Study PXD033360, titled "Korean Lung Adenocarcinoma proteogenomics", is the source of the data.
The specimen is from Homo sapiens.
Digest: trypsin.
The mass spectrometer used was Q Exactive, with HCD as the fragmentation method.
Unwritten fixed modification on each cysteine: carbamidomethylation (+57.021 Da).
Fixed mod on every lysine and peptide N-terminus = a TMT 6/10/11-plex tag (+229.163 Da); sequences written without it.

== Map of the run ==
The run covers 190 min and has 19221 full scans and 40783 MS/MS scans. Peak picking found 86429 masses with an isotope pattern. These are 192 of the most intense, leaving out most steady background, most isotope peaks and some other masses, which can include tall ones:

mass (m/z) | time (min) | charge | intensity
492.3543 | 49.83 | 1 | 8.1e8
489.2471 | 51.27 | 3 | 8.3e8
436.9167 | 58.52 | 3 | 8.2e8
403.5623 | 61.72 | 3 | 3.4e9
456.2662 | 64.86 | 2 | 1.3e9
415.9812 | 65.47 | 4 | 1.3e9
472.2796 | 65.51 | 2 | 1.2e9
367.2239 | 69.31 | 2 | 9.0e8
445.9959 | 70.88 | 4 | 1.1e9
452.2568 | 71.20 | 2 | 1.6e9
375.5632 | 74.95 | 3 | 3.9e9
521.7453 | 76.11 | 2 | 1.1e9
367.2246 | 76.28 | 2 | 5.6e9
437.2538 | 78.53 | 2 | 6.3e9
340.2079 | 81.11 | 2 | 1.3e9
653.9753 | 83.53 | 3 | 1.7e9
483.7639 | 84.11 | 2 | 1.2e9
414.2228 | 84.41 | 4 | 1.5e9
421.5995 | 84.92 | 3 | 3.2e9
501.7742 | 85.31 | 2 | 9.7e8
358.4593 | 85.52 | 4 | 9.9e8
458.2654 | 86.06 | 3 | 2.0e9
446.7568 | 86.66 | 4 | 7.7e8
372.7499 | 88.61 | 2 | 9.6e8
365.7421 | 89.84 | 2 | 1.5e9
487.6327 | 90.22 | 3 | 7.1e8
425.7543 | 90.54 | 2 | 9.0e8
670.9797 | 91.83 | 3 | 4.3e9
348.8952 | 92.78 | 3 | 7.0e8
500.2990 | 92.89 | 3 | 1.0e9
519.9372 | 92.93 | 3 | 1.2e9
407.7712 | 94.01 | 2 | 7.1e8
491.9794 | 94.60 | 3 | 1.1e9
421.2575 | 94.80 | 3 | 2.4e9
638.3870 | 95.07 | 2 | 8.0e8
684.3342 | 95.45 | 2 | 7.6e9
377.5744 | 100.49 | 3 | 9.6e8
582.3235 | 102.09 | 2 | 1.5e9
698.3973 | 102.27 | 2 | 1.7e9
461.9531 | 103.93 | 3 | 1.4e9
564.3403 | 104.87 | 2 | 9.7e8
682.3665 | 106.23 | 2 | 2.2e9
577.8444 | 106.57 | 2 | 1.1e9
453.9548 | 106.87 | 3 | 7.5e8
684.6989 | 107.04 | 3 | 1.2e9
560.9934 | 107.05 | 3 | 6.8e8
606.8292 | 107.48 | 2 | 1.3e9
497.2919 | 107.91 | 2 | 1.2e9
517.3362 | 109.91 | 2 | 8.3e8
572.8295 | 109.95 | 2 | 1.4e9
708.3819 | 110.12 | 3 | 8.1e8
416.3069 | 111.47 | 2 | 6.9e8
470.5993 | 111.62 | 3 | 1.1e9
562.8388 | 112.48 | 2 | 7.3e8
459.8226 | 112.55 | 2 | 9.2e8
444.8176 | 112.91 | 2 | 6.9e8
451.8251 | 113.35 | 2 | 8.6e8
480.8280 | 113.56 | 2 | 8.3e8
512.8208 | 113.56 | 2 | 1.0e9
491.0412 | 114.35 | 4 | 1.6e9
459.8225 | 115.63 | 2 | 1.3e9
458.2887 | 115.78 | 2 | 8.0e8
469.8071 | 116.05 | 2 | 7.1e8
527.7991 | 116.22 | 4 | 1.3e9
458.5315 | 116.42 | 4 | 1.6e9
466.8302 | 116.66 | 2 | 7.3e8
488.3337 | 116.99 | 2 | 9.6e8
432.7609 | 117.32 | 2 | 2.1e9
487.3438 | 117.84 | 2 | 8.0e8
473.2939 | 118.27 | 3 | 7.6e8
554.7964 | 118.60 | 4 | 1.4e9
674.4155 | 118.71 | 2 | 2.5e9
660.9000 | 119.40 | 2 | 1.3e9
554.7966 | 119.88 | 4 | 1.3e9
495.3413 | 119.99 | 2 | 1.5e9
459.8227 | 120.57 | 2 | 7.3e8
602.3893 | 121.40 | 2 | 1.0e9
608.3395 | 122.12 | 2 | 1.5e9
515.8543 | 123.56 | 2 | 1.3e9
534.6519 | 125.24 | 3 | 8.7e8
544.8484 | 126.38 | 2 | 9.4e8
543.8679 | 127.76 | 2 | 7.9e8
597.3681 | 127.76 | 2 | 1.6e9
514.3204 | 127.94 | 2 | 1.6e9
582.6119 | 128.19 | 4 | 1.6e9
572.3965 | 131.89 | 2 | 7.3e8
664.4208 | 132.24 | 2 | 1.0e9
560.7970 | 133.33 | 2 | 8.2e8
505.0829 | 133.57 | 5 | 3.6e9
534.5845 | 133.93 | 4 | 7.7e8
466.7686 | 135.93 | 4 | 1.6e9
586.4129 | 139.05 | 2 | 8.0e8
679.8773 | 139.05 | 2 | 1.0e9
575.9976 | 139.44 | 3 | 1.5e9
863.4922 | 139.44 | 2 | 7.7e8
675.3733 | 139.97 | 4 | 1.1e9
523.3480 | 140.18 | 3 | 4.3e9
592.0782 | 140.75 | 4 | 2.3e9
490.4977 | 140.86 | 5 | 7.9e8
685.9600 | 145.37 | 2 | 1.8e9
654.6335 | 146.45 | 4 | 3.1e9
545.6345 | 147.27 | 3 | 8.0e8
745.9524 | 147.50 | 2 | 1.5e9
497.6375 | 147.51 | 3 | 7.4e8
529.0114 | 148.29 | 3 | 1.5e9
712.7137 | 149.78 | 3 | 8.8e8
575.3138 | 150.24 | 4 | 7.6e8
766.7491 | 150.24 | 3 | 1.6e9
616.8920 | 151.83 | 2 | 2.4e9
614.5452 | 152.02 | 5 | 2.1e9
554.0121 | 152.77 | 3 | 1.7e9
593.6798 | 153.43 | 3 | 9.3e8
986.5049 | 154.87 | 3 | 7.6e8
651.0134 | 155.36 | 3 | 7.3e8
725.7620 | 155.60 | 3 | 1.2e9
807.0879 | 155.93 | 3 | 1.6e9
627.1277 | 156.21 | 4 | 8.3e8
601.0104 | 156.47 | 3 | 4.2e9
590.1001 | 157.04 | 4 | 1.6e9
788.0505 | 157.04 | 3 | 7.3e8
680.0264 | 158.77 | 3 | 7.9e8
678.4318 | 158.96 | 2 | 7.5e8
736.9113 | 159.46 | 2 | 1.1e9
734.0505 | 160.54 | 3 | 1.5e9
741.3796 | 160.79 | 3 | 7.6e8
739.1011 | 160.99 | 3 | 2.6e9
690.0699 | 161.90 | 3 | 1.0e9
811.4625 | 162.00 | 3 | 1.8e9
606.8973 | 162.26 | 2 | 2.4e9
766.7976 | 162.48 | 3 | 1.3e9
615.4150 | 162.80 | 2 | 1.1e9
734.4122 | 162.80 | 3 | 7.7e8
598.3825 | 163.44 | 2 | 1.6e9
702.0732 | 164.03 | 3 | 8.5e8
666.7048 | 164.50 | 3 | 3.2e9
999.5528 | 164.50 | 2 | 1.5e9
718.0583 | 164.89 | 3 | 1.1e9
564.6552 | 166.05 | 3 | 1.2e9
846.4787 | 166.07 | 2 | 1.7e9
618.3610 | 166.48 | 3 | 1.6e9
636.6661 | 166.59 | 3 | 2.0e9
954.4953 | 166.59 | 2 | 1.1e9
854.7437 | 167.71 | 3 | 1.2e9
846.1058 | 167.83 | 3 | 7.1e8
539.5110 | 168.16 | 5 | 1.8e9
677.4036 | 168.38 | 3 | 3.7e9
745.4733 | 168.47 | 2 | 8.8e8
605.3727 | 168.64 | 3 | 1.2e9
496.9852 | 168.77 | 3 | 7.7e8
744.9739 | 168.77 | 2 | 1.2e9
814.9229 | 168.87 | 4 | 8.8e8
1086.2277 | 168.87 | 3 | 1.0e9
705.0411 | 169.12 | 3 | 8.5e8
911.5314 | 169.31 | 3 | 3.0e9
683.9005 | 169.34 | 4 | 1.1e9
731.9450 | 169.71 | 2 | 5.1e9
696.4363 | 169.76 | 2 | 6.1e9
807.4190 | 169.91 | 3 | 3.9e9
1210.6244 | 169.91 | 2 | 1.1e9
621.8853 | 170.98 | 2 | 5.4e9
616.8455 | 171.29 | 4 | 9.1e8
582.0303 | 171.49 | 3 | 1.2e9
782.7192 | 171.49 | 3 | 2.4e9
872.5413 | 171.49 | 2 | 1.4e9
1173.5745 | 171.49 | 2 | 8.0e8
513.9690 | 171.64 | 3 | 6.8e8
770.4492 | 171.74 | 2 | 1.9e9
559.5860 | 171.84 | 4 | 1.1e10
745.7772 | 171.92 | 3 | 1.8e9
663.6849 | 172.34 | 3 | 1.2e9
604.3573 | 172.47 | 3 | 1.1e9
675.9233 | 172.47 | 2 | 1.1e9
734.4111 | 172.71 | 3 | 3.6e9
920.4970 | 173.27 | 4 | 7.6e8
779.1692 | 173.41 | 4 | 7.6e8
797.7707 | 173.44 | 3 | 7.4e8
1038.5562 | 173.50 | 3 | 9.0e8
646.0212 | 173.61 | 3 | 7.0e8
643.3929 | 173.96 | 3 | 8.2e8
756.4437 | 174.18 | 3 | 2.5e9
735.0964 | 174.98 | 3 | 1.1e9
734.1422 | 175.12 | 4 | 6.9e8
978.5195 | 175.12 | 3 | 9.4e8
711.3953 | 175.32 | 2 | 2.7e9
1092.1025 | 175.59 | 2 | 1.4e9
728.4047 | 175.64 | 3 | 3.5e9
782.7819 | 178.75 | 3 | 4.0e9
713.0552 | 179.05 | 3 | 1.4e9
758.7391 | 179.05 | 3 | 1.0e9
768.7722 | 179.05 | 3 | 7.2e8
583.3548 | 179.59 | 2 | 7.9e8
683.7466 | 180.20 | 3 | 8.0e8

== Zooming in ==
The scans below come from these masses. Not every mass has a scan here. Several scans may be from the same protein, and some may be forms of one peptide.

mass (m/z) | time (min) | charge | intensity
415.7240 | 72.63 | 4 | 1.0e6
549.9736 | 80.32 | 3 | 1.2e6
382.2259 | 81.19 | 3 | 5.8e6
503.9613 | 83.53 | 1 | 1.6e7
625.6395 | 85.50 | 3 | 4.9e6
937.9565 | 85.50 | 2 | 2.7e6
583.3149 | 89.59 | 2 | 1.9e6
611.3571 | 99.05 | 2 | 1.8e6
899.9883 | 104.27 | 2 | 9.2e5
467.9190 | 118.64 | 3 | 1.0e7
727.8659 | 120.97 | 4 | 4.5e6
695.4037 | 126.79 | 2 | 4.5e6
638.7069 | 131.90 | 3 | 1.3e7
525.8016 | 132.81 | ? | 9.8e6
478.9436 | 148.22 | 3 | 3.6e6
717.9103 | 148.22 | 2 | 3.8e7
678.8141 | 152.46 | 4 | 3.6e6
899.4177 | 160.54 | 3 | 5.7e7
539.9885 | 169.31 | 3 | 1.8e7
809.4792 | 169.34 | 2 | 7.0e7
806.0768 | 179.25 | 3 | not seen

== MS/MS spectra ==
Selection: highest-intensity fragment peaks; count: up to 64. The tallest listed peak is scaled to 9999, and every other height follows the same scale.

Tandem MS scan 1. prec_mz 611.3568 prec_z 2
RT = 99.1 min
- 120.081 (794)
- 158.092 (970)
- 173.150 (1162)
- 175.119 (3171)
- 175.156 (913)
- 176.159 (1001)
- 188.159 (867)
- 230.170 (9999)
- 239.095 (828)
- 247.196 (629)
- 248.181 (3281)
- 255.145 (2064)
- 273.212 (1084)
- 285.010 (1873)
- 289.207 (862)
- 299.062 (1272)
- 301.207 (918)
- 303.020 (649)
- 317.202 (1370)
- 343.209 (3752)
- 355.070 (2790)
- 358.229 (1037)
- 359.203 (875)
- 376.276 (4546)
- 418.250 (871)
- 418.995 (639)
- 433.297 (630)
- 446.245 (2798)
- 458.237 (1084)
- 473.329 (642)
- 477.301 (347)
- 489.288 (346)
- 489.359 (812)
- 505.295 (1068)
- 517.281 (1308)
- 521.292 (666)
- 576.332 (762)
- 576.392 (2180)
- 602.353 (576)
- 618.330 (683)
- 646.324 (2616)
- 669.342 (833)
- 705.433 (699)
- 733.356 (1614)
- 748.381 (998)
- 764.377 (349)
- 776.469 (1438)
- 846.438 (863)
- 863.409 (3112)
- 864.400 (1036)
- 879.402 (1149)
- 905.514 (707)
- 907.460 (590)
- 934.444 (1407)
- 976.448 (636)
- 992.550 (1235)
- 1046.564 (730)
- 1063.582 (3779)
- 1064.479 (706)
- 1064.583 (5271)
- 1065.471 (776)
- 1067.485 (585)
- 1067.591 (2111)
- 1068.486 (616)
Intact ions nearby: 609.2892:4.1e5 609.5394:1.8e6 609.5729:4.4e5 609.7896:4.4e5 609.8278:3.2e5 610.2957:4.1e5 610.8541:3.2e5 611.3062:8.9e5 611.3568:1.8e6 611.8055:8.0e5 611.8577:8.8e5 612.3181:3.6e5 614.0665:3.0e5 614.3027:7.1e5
Ranked matches:
1) SEAESLK | 0.99
Fragment matches: 376.28 [y1], 489.36 [y2], 576.39 [y3], 705.43 [y4], 776.47 [y5], 905.51 [y6], 317.20 [b1], 446.25 [b2], 517.28 [b3], 646.32 [b4], 733.36 [b5], 846.44 [b6], 289.21 [a1], 418.25 [a2], 489.29 [a3], 618.33 [a4], 602.35 [prec-H2O++], 230.17 [cleaved tag]

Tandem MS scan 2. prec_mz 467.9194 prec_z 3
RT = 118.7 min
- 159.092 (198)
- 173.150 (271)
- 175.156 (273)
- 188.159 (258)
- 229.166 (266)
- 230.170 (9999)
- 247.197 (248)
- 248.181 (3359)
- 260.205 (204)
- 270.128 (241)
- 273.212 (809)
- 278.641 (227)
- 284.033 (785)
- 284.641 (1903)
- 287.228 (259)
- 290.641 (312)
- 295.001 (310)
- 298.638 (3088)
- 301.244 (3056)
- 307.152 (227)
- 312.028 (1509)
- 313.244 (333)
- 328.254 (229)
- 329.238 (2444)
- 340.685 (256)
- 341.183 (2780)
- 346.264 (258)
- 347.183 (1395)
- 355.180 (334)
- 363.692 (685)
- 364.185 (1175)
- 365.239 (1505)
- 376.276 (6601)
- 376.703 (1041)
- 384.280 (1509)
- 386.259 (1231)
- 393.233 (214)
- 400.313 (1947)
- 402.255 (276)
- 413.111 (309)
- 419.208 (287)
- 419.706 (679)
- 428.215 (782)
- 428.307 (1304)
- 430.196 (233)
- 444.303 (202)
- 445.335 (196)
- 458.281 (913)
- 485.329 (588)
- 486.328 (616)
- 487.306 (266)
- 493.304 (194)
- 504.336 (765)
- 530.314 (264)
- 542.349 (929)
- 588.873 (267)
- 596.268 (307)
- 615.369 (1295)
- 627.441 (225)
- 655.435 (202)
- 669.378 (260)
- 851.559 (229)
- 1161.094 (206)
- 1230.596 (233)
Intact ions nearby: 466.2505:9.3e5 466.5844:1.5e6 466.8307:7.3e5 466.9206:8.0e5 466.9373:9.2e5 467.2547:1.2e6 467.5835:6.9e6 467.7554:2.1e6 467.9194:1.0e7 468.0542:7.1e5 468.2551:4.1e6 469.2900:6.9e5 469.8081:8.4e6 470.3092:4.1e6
Ranked matches: no reliable match

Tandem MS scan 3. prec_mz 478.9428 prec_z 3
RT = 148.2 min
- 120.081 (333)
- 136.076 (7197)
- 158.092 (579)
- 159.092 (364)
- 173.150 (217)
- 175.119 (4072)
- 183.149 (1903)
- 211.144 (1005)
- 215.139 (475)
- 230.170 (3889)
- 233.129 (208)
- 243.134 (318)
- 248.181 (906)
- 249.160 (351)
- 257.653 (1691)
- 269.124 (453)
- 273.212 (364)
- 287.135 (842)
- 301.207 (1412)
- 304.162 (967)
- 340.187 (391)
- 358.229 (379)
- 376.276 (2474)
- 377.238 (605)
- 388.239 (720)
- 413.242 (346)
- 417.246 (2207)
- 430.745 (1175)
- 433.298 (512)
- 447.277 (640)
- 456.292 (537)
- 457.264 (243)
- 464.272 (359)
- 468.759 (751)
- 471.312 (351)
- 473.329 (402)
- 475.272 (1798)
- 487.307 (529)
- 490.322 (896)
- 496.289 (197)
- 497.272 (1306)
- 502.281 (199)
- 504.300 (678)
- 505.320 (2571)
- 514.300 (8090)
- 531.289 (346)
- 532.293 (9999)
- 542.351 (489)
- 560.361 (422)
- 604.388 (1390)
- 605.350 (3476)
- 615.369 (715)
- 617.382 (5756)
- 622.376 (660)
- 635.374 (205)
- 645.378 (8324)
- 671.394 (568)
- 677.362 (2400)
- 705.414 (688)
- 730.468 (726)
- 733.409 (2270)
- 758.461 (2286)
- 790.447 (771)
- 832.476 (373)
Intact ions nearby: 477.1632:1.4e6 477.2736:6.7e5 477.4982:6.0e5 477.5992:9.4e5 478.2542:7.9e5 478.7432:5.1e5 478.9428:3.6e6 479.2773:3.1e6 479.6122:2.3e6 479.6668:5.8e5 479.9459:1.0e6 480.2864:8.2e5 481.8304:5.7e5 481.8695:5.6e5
Ranked matches:
1) ASSGLLYPLER | 0.99
Fragment matches: 175.12 [y1], 304.16 [y2], 417.25 [y3], 514.30 [y4], 257.65 [y4++], 677.36 [y5], 790.45 [y6], 301.21 [b1], 388.24 [b2], 475.27 [b3], 532.29 [b4], 645.38 [b5], 758.46 [b6], 158.09 [y1-NH3], 287.14 [y2-NH3], 496.29 [y4-H2O], 497.27 [y4-NH3], 457.26 [b3-H2O], 273.21 [a1], 447.28 [a3], 504.30 [a4], 617.38 [a5], 730.47 [a6], 183.15 [int(PL-CO)], 211.14 [int(PL)], 215.14 [int(LE-CO)], 243.13 [int(LE)], 340.19 [int(PLE)], 136.08 [immonium Y], 230.17 [cleaved tag]

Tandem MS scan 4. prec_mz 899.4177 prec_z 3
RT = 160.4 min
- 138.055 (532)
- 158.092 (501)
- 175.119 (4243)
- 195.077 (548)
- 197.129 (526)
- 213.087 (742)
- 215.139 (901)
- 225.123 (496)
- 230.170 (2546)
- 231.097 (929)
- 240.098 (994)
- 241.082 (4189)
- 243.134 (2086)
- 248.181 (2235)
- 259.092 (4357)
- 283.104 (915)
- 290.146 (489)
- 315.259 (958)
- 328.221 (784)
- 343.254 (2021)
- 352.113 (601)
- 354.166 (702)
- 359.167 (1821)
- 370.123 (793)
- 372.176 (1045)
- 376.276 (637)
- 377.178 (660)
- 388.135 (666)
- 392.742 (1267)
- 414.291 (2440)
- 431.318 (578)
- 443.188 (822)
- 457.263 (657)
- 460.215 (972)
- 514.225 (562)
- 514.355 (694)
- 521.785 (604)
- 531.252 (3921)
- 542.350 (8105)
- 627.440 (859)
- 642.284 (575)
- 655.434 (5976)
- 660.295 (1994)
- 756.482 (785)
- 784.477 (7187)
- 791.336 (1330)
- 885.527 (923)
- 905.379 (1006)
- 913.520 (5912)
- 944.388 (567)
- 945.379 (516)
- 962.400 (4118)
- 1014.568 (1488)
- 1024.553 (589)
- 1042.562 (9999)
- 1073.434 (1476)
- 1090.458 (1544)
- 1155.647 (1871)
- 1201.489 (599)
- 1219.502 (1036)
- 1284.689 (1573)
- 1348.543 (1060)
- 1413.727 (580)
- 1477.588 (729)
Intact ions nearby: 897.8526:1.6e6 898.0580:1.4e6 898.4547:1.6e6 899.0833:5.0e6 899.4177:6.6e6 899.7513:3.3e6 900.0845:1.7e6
Ranked matches:
1) IAQLEEELEEEQGNM(+15.99)EAMSDR | 0.55
2) IAQLEEELEEEQGNMEAM(+15.99)SDR | 0.35
The fragments leave the site open.
Fragment matches for the leading candidate: 175.12 [y1], 290.15 [y2], 377.18 [y3], 343.25 [b1], 414.29 [b2], 542.35 [b3], 655.43 [b4], 784.48 [b5], 913.52 [b6], 1042.56 [b7], 1155.65 [b8], 1284.69 [b9], 1413.73 [b10], 158.09 [y1-NH3], 359.17 [y3-H2O], 791.34 [y7-CH4SO], 905.38 [y8-CH4SO], 962.40 [y9-CH4SO], 1090.46 [y10-CH4SO], 1219.50 [y11-CH4SO], 1348.54 [y12-CH4SO], 1477.59 [y13-CH4SO], 1024.55 [b7-H2O], 315.26 [a1], 514.36 [a3], 627.44 [a4], 756.48 [a5], 885.53 [a6], 1014.57 [a7], 215.14 [int(LE-CO)], 225.12 [int(LE-H2O)], 231.10 [int(EE-CO)], 241.08 [int(EE-H2O)], 243.13 [int(LE)], 259.09 [int(EE)], 354.17 [int(LEE-H2O)], 370.12 [int(EEE-H2O)], 372.18 [int(LEE)], 388.14 [int(EEE)], 230.17 [cleaved tag]

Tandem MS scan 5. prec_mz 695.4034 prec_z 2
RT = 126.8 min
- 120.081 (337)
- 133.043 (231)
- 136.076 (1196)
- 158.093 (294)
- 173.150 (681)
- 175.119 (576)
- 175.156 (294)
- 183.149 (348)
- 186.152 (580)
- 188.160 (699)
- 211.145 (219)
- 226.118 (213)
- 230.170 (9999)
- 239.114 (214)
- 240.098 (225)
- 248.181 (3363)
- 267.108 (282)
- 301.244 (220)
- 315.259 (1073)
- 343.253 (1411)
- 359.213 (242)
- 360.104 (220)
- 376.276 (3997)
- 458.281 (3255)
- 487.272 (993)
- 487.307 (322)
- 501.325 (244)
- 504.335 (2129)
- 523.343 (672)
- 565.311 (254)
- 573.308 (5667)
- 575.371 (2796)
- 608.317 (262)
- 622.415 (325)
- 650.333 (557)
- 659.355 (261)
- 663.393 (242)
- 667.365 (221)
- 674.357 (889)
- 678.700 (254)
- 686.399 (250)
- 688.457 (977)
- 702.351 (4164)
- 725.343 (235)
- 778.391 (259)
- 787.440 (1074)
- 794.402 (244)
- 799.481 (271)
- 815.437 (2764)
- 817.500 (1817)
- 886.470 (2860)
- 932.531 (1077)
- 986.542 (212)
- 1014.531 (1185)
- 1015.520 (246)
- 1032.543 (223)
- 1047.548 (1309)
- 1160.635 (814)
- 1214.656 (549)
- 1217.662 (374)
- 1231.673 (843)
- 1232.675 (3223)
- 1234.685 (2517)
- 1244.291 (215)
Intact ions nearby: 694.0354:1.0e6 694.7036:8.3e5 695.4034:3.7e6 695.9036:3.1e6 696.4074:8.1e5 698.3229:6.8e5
Ranked matches:
1) LDDEIAQK | 0.99
Fragment matches: 376.28 [y1], 504.34 [y2], 575.37 [y3], 688.46 [y4], 817.50 [y5], 932.53 [y6], 1047.55 [y7], 343.25 [b1], 458.28 [b2], 573.31 [b3], 702.35 [b4], 815.44 [b5], 886.47 [b6], 1014.53 [b7], 487.31 [y2-NH3], 799.48 [y5-H2O], 315.26 [a1], 674.36 [a4], 787.44 [a5], 986.54 [a7], 686.40 [prec-H2O++], 360.10 [int(DDE)], 230.17 [cleaved tag]

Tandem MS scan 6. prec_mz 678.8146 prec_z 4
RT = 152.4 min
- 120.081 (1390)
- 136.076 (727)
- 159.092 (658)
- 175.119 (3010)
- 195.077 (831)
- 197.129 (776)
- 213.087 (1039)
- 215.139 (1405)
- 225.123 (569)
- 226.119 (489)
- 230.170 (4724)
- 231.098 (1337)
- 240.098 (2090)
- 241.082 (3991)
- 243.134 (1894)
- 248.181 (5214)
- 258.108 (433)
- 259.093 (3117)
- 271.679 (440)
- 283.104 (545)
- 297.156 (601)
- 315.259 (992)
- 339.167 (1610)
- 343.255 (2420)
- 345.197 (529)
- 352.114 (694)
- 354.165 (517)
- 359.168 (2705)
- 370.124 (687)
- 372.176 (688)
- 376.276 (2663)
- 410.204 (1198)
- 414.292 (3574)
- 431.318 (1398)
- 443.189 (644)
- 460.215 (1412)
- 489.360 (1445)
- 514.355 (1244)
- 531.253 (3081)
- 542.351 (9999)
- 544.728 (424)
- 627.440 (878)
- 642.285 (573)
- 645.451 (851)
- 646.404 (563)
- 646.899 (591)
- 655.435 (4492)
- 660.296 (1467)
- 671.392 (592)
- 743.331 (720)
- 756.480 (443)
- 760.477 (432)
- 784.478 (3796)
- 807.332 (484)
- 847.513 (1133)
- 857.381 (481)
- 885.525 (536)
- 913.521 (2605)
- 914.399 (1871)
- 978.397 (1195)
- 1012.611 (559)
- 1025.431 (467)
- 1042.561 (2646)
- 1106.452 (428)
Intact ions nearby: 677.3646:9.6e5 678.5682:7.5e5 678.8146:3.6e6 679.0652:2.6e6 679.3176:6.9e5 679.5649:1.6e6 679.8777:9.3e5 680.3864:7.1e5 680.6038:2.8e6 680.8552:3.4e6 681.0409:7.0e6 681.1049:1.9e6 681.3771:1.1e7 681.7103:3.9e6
Ranked matches:
1) IAQLEEELEEEQGNM(+15.99)EAM(+15.99)SDR | 0.90
Fragment matches: 175.12 [y1], 343.26 [b1], 414.29 [b2], 542.35 [b3], 655.44 [b4], 784.48 [b5], 913.52 [b6], 1042.56 [b7], 359.17 [y3-H2O], 460.22 [y4-CH4SO], 531.25 [y5-CH4SO], 660.30 [y6-CH4SO], 807.33 [y7-CH4SO], 978.40 [y9-CH4SO], 1106.45 [y10-CH4SO], 315.26 [a1], 514.36 [a3], 627.44 [a4], 756.48 [a5], 885.53 [a6], 354.17 [int(LEE-H2O)], 372.18 [int(LEE)], 230.17 [cleaved tag]

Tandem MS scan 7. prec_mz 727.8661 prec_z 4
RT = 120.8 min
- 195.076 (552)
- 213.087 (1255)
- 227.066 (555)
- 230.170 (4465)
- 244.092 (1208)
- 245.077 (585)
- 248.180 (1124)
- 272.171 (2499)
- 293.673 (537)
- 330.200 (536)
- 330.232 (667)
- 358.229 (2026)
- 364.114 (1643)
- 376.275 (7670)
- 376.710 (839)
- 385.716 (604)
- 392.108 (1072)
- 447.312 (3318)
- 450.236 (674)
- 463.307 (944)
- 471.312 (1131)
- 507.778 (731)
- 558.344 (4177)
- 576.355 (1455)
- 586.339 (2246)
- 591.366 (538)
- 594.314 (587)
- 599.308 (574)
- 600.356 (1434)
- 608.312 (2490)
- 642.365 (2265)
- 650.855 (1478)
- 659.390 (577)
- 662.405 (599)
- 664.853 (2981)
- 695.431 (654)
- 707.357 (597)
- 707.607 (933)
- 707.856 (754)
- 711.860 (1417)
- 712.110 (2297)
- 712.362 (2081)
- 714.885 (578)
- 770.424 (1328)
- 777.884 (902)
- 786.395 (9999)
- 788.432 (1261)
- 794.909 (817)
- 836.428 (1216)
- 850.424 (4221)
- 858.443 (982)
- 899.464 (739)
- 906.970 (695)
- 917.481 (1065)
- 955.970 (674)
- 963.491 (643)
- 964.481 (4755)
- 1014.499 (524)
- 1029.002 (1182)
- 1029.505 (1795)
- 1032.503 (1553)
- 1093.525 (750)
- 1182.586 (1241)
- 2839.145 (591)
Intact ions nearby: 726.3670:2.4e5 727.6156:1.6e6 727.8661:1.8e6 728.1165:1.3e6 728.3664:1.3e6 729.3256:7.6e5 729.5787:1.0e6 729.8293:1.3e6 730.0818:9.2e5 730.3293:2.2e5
Ranked matches:
1) QLEEERNSLQDQLDEEM(+15.99)EAK | 0.90
Fragment matches: 376.28 [y1], 447.31 [y2], 576.36 [y3], 358.23 [b1], 471.31 [b2], 600.36 [b3], 858.44 [b5], 507.78 [b6++], 608.31 [b8++], 664.85 [b9++], 786.40 [b11++], 850.42 [b12++], 906.97 [b13++], 964.48 [b14++], 1029.00 [b15++], 1093.53 [b16++], 558.34 [y3-H2O], 659.39 [y4-CH4SO], 788.43 [y5-CH4SO], 917.48 [y6-CH4SO], 1032.50 [y7-CH4SO], 599.31 [b8-H2O++], 777.88 [b11-NH3++], 955.97 [b14-NH3++], 330.23 [a1], 711.86 [prec-CH4SO++++], 227.07 [int(DE-H2O)], 244.09 [int(QD)], 245.08 [int(DE)], 230.17 [cleaved tag], 712.11 [prec-CH4SO++++ isotope], 712.36 [prec-CH4SO++++ 2nd isotope], 1029.51 [b15++ isotope]

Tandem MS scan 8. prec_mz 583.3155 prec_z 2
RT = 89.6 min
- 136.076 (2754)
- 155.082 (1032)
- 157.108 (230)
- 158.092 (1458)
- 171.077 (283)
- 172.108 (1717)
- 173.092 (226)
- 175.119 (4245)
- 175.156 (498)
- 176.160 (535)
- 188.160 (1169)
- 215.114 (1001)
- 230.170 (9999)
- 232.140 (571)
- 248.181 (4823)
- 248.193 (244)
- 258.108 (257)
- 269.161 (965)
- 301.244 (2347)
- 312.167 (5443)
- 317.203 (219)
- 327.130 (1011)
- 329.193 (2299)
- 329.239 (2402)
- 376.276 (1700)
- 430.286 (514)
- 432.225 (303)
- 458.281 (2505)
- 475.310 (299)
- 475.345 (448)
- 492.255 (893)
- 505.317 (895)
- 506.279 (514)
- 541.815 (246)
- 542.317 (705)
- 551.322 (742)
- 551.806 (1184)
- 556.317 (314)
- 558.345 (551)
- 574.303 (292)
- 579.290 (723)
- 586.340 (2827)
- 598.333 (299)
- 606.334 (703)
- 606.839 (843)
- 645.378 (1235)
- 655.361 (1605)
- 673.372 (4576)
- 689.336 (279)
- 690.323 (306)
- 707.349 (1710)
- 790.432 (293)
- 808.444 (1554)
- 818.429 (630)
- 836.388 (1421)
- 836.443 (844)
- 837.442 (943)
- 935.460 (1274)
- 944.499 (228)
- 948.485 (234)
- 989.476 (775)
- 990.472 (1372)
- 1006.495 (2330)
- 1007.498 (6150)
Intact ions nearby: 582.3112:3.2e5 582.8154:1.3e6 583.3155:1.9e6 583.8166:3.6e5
Ranked matches:
1) VEQSYPGR via the M+1 peak | 0.99
Fragment matches: 175.12 [y1], 232.14 [y2], 329.19 [y3], 492.26 [y4], 579.29 [y5], 707.35 [y6], 836.39 [y7], 329.24 [b1], 458.28 [b2], 586.34 [b3], 673.37 [b4], 836.44 [b5], 157.11 [y1-H2O], 158.09 [y1-NH3], 215.11 [y2-NH3], 312.17 [y3-NH3], 689.34 [y6-H2O], 690.32 [y6-NH3], 655.36 [b4-H2O], 818.43 [b5-H2O], 301.24 [a1], 430.29 [a2], 558.35 [a3], 645.38 [a4], 808.44 [a5], 574.30 [prec-NH3++], 155.08 [int(PG)], 258.11 [int(EQ)], 136.08 [immonium Y], 230.17 [cleaved tag], 837.44 [b5 isotope]

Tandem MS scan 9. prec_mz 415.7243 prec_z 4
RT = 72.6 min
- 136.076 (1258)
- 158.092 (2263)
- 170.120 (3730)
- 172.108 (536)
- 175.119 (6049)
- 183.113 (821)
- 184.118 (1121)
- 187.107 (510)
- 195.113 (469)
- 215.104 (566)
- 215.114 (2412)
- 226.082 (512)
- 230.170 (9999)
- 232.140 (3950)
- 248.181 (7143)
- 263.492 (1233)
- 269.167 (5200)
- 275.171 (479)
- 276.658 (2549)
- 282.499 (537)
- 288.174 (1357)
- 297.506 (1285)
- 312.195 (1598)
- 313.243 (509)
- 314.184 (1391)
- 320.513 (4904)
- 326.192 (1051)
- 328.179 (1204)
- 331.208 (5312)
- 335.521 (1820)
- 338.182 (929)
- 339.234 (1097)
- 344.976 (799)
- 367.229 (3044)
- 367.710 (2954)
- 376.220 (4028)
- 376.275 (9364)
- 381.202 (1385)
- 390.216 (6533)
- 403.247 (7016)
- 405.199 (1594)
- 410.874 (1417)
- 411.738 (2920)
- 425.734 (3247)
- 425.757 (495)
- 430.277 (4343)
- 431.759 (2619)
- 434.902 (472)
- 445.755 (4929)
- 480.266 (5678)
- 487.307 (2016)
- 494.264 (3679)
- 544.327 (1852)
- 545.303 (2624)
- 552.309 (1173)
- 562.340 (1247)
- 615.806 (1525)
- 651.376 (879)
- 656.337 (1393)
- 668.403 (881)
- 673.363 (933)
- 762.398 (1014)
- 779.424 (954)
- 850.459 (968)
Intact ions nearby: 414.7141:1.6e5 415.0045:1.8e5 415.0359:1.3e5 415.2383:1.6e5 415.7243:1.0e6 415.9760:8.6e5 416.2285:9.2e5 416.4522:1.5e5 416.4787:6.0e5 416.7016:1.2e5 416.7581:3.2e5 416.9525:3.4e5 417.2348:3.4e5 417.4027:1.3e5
Ranked matches:
1) YRTEAHQDVVGR | 0.99
Fragment matches: 175.12 [y1], 232.14 [y2], 331.21 [y3], 430.28 [y4], 545.30 [y5], 673.36 [y6], 275.17 [b2++], 779.42 [b4], 390.22 [b4++], 850.46 [b5], 425.73 [b5++], 494.26 [b6++], 615.81 [b8++], 410.87 [b8+++], 158.09 [y1-NH3], 215.11 [y2-NH3], 314.18 [y3-NH3], 656.34 [y6-NH3], 328.18 [y6-H2O++], 762.40 [b4-NH3], 136.08 [immonium Y], 230.17 [cleaved tag]

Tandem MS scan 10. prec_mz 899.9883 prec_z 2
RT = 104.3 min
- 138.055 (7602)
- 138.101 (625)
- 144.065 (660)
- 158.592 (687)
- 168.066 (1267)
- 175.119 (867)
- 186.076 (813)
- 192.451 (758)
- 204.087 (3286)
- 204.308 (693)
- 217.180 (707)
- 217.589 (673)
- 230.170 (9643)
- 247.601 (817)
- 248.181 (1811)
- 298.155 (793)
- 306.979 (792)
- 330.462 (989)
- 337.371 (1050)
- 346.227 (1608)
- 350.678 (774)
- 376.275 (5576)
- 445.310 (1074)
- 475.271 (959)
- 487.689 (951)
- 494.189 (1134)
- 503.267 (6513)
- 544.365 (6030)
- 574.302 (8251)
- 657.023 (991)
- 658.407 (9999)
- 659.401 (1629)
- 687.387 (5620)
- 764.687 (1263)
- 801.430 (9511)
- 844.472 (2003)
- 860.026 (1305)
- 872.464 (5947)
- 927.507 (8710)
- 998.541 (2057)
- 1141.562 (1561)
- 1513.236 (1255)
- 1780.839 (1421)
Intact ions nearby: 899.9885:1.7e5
Ranked matches:
1) GSEAINAPGDNPAK | 0.99
Fragment matches: 376.28 [y1], 544.37 [y3], 658.41 [y4], 927.51 [y7], 998.54 [y8], 503.27 [b3], 574.30 [b4], 687.39 [b5], 801.43 [b6], 872.46 [b7], 1141.56 [b10], 346.23 [a2], 475.27 [a3], 844.47 [a7], 230.17 [cleaved tag]

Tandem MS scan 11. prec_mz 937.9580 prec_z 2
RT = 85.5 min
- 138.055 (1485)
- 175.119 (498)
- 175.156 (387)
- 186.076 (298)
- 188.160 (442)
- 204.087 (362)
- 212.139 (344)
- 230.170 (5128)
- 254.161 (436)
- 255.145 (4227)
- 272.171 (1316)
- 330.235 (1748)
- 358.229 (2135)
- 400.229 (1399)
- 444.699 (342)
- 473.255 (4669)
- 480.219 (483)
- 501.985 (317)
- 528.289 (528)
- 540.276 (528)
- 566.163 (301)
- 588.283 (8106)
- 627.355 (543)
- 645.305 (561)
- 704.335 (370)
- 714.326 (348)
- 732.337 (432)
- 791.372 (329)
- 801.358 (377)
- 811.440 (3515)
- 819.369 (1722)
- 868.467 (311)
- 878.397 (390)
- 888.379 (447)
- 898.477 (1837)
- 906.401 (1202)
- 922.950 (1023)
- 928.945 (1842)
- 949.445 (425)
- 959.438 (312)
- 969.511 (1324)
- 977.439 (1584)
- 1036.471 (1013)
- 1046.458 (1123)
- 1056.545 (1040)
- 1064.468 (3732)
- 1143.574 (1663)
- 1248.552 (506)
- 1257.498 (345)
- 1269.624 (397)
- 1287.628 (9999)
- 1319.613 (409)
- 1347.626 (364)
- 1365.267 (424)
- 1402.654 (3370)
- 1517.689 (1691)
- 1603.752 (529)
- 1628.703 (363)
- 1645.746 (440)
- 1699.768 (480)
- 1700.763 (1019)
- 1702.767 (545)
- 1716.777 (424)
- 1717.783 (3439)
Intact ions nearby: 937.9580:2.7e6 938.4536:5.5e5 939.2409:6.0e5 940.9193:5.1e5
Ranked matches:
1) QDDGSSSASPSVQGAPR | 0.99
Fragment matches: 175.12 [y1], 272.17 [y2], 400.23 [y4], 528.29 [y5], 627.36 [y6], 811.44 [y8], 898.48 [y9], 969.51 [y10], 1056.55 [y11], 1143.57 [y12], 1287.63 [y14], 1402.65 [y15], 1517.69 [y16], 358.23 [b1], 473.26 [b2], 588.28 [b3], 645.31 [b4], 732.34 [b5], 819.37 [b6], 906.40 [b7], 977.44 [b8], 1064.47 [b9], 1248.55 [b11], 1347.63 [b12], 1603.75 [b15], 254.16 [y2-H2O], 255.15 [y2-NH3], 1269.62 [y14-H2O], 714.33 [b5-H2O], 801.36 [b6-H2O], 1046.46 [b9-H2O], 330.24 [a1], 791.37 [a6], 949.45 [a8], 1036.47 [a9], 928.95 [prec-H2O++], 540.28 [int(PSVQGA)], 230.17 [cleaved tag]

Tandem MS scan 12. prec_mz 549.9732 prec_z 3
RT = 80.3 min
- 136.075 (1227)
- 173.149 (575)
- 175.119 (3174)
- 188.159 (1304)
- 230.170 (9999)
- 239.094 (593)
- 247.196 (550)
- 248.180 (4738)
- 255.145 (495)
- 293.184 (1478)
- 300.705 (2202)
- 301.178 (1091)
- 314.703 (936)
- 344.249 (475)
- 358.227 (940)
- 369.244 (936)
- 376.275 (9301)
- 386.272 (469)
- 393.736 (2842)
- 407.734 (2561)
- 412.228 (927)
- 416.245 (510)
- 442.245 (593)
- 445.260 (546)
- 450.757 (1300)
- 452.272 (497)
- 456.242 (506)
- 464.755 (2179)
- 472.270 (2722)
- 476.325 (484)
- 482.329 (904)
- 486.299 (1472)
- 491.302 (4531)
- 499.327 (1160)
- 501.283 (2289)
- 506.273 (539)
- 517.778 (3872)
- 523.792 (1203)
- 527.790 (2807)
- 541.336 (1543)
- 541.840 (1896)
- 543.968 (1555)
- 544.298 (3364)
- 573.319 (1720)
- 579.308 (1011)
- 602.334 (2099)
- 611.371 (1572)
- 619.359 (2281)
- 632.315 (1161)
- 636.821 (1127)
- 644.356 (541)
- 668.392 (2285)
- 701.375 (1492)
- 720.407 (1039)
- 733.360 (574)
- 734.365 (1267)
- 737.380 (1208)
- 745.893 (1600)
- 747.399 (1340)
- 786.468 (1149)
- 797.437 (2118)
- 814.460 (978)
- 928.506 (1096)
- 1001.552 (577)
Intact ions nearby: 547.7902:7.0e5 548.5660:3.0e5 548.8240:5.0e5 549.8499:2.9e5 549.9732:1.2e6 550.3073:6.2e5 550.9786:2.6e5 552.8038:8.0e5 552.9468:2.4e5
Ranked matches:
1) RLEGENTQDK | 0.99
Fragment matches: 376.28 [y1], 491.30 [y2], 619.36 [y3], 720.41 [y4], 386.27 [b1], 314.70 [b3++], 814.46 [b5], 407.73 [b5++], 928.51 [b6], 464.76 [b6++], 579.31 [b8++], 636.82 [b9++], 602.33 [y3-NH3], 301.18 [y3-H2O++], 482.33 [b2-NH3], 611.37 [b3-NH3], 668.39 [b4-NH3], 797.44 [b5-NH3], 456.24 [b6-NH3++], 506.27 [b7-H2O++], 786.47 [a5], 543.97 [prec-H2O+++], 544.30 [prec-NH3+++], 230.17 [cleaved tag]

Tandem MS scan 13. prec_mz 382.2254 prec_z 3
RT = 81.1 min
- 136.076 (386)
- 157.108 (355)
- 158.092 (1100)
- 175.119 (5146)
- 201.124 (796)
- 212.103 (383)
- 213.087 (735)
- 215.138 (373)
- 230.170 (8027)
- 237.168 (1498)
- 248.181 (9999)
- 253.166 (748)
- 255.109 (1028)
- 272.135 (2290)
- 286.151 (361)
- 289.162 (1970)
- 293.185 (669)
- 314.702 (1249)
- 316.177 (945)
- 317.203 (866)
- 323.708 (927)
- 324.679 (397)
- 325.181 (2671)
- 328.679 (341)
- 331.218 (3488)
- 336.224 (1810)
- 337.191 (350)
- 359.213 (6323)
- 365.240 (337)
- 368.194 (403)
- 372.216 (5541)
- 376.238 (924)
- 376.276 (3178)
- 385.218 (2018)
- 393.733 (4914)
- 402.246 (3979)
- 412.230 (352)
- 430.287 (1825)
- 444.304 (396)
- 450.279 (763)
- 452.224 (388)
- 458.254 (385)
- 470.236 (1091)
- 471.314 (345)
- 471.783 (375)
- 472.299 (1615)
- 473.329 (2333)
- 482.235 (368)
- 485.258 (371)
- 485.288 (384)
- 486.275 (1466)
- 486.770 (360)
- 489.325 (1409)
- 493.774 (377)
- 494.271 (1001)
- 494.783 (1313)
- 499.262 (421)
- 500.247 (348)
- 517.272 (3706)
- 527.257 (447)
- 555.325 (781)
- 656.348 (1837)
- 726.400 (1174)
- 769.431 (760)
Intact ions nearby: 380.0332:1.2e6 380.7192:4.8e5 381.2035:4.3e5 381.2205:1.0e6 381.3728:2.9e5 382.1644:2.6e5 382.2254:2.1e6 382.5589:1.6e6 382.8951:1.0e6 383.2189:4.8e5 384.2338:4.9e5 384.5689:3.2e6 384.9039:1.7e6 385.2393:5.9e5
Ranked matches:
1) EIRDINR | 0.95
Fragment matches: 175.12 [y1], 289.16 [y2], 402.25 [y3], 517.27 [y4], 337.19 [y5++], 393.73 [y6++], 359.21 [b1], 472.30 [b2], 314.70 [b3++], 372.22 [b4++], 157.11 [y1-H2O], 158.09 [y1-NH3], 272.14 [y2-NH3], 385.22 [y3-NH3], 499.26 [y4-H2O], 500.25 [y4-NH3], 656.35 [y5-NH3], 328.68 [y5-NH3++], 769.43 [y6-NH3], 726.40 [b4-NH3], 331.22 [a1], 444.30 [a2], 230.17 [cleaved tag]

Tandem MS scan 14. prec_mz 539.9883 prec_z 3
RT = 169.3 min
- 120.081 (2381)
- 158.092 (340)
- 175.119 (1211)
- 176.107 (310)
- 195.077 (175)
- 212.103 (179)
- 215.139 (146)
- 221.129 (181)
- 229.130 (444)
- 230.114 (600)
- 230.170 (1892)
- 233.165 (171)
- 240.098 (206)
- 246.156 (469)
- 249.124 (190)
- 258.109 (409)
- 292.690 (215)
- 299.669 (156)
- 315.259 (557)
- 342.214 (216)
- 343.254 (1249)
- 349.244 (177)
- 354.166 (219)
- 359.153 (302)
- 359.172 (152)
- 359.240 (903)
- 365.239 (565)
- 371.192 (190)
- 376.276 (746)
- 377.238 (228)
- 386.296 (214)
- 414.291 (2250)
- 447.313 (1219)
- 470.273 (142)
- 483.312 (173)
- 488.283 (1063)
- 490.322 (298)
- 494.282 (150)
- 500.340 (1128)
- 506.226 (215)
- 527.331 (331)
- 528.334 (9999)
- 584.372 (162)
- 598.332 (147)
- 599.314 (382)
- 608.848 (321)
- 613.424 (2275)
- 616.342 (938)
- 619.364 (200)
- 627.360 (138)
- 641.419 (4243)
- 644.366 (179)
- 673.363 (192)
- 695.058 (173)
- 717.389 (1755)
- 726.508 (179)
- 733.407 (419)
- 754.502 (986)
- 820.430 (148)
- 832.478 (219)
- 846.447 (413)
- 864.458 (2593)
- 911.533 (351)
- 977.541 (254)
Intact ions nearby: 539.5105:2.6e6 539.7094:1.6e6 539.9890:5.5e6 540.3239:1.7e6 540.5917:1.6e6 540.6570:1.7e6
Ranked matches:
1) LANILFTQELAR | 0.99
Fragment matches: 175.12 [y1], 246.16 [y2], 359.24 [y3], 488.28 [y4], 616.34 [y5], 717.39 [y6], 864.46 [y7], 977.54 [y8], 343.25 [b1], 414.29 [b2], 528.33 [b3], 641.42 [b4], 754.50 [b5], 158.09 [y1-NH3], 229.13 [y2-NH3], 342.21 [y3-NH3], 470.27 [y4-H2O], 598.33 [y5-H2O], 599.31 [y5-NH3], 299.67 [y5-H2O++], 846.45 [y7-H2O], 315.26 [a1], 386.30 [a2], 500.34 [a3], 613.42 [a4], 726.51 [a5], 212.10 [int(TQ-H2O)], 221.13 [int(FT-CO)], 230.11 [int(TQ)], 240.10 [int(QE-H2O)], 249.12 [int(FT)], 258.11 [int(QE)], 371.19 [int(QEL)], 506.23 [int(FTQE)], 120.08 [immonium F], 230.17 [cleaved tag]

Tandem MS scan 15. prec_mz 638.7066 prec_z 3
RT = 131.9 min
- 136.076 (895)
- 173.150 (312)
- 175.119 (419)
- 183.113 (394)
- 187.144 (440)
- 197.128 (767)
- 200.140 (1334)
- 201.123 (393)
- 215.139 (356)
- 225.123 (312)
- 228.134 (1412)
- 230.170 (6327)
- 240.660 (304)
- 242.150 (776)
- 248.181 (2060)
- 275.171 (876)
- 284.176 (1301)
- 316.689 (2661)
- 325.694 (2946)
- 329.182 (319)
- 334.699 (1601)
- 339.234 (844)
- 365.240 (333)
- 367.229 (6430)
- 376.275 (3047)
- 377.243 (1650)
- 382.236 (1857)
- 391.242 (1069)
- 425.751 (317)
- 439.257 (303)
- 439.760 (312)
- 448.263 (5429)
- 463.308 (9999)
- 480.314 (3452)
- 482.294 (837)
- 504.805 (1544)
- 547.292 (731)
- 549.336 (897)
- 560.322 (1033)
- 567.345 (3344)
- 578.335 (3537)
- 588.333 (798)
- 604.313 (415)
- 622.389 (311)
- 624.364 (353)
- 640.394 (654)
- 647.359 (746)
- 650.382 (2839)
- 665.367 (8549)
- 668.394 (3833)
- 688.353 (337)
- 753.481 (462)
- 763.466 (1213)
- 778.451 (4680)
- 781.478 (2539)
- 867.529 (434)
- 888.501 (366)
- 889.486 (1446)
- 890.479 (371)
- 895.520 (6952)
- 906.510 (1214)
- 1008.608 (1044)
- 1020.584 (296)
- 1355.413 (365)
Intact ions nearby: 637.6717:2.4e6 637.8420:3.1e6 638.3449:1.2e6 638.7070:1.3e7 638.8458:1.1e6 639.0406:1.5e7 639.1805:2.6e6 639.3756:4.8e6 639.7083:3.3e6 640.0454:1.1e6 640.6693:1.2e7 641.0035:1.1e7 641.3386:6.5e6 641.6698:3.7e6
Ranked matches:
1) HISTLNIQLSDSK | 0.99
Fragment matches: 376.28 [y1], 463.31 [y2], 578.34 [y3], 665.37 [y4], 778.45 [y5], 906.51 [y6], 367.23 [b1], 480.31 [b2], 240.66 [b2++], 567.35 [b3], 284.18 [b3++], 668.39 [b4], 334.70 [b4++], 781.48 [b5], 391.24 [b5++], 895.52 [b6], 448.26 [b6++], 1008.61 [b7], 504.81 [b7++], 560.32 [y3-H2O], 647.36 [y4-H2O], 888.50 [y6-H2O], 889.49 [y6-NH3], 549.34 [b3-H2O], 275.17 [b3-H2O++], 650.38 [b4-H2O], 325.69 [b4-H2O++], 763.47 [b5-H2O], 382.24 [b5-H2O++], 439.26 [b6-H2O++], 339.23 [a1], 640.39 [a4], 753.48 [a5], 867.53 [a6], 183.11 [int(IS-H2O)], 187.14 [int(TL-CO)], 197.13 [int(TL-H2O)], 200.14 [int(LN-CO)], 201.12 [int(IS)], 215.14 [int(TL)], 228.13 [int(LN)], 242.15 [int(IQ)], 329.18 [int(TLN)], 230.17 [cleaved tag], 439.76 [b6-H2O++ isotope]

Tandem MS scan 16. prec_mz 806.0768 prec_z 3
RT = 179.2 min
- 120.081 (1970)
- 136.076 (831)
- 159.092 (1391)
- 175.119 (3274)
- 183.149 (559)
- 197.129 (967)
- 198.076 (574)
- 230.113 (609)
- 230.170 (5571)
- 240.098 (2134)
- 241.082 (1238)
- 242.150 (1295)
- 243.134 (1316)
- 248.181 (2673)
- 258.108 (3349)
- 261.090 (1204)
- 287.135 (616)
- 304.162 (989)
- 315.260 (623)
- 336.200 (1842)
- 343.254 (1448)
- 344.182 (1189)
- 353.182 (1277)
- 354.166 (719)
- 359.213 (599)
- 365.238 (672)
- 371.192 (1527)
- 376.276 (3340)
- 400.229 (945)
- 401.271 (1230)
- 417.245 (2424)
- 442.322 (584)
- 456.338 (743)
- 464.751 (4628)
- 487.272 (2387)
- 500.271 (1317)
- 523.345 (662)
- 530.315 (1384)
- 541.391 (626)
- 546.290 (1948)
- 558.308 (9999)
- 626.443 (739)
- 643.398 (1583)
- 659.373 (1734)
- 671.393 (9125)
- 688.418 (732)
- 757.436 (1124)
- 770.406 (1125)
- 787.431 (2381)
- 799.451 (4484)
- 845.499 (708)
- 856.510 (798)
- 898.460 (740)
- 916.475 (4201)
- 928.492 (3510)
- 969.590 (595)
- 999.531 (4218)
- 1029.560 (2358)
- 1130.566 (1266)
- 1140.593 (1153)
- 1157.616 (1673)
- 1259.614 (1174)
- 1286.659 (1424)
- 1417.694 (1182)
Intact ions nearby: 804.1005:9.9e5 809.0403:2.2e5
Ranked matches:
1) EQALQEAMEQLEQLELER | 0.99
Fragment matches: 175.12 [y1], 304.16 [y2], 417.25 [y3], 546.29 [y4], 659.37 [y5], 787.43 [y6], 916.48 [y7], 1029.56 [y8], 1157.62 [y9], 1286.66 [y10], 1417.69 [y11], 359.21 [b1], 487.27 [b2], 558.31 [b3], 671.39 [b4], 799.45 [b5], 928.49 [b6], 999.53 [b7], 1130.57 [b8], 1259.61 [b9], 287.14 [y2-NH3], 770.41 [y6-NH3], 898.46 [y7-H2O], 1140.59 [y9-NH3], 530.32 [a3], 643.40 [a4], 230.11 [int(QE-CO)], 240.10 [int(QE-H2O)], 242.15 [int(LQ)], 243.13 [int(LE)], 258.11 [int(QE)], 261.09 [int(ME)], 353.18 [int(LQE-H2O)], 371.19 [int(LQE)], 230.17 [cleaved tag]

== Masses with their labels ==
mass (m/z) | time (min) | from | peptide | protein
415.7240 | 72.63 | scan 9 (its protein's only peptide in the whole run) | YRTEAHQDVVGR | NAT10 (rests on one peptide)
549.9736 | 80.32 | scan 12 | RLEGENTQDK | SND1
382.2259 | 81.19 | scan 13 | EIRDINR | ANXA1 (or a close relative)
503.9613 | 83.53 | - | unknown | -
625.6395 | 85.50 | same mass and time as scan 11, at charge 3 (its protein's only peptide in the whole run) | QDDGSSSASPSVQGAPR | WASH6P (rests on one peptide)
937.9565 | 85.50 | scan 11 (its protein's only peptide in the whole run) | QDDGSSSASPSVQGAPR | WASH6P (rests on one peptide)
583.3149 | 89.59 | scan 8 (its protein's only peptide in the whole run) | VEQSYPGR via the M+1 peak | CEMIP (rests on one peptide)
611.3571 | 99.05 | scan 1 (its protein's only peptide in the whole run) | SEAESLK | GNB5 (rests on one peptide)
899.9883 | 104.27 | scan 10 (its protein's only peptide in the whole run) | GSEAINAPGDNPAK | C1RL (rests on one peptide)
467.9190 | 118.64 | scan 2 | unknown | -
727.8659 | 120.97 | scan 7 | QLEEERNSLQDQLDEEM(+15.99)EAK | MYH11
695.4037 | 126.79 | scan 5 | LDDEIAQK | MYH11
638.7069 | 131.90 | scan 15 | HISTLNIQLSDSK | MYH11
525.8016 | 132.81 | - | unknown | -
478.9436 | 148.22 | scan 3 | ASSGLLYPLER | SSRP1
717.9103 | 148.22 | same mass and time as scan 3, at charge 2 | ASSGLLYPLER | SSRP1
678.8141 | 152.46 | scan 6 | IAQLEEELEEEQGNM(+15.99)EAM(+15.99)SDR | MYH11
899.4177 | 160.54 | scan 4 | IAQLEEELEEEQGNM(+15.99)EAMSDR (site uncertain) | MYH11
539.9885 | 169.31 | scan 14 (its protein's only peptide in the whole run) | LANILFTQELAR | RDH11 (rests on one peptide)
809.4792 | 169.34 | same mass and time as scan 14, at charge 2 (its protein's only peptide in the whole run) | LANILFTQELAR | RDH11 (rests on one peptide)
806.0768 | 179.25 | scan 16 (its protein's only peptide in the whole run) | EQALQEAMEQLEQLELER | SWAP70 (rests on one peptide)

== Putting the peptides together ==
- Scans 4, 5, 6, 7 and 15: 4 peptides of Myosin-11 (MYH11, P35749). These scans cover residues 1099-1106, 1340-1359, 1365-1377 and 1738-1758 of its 1972 residues.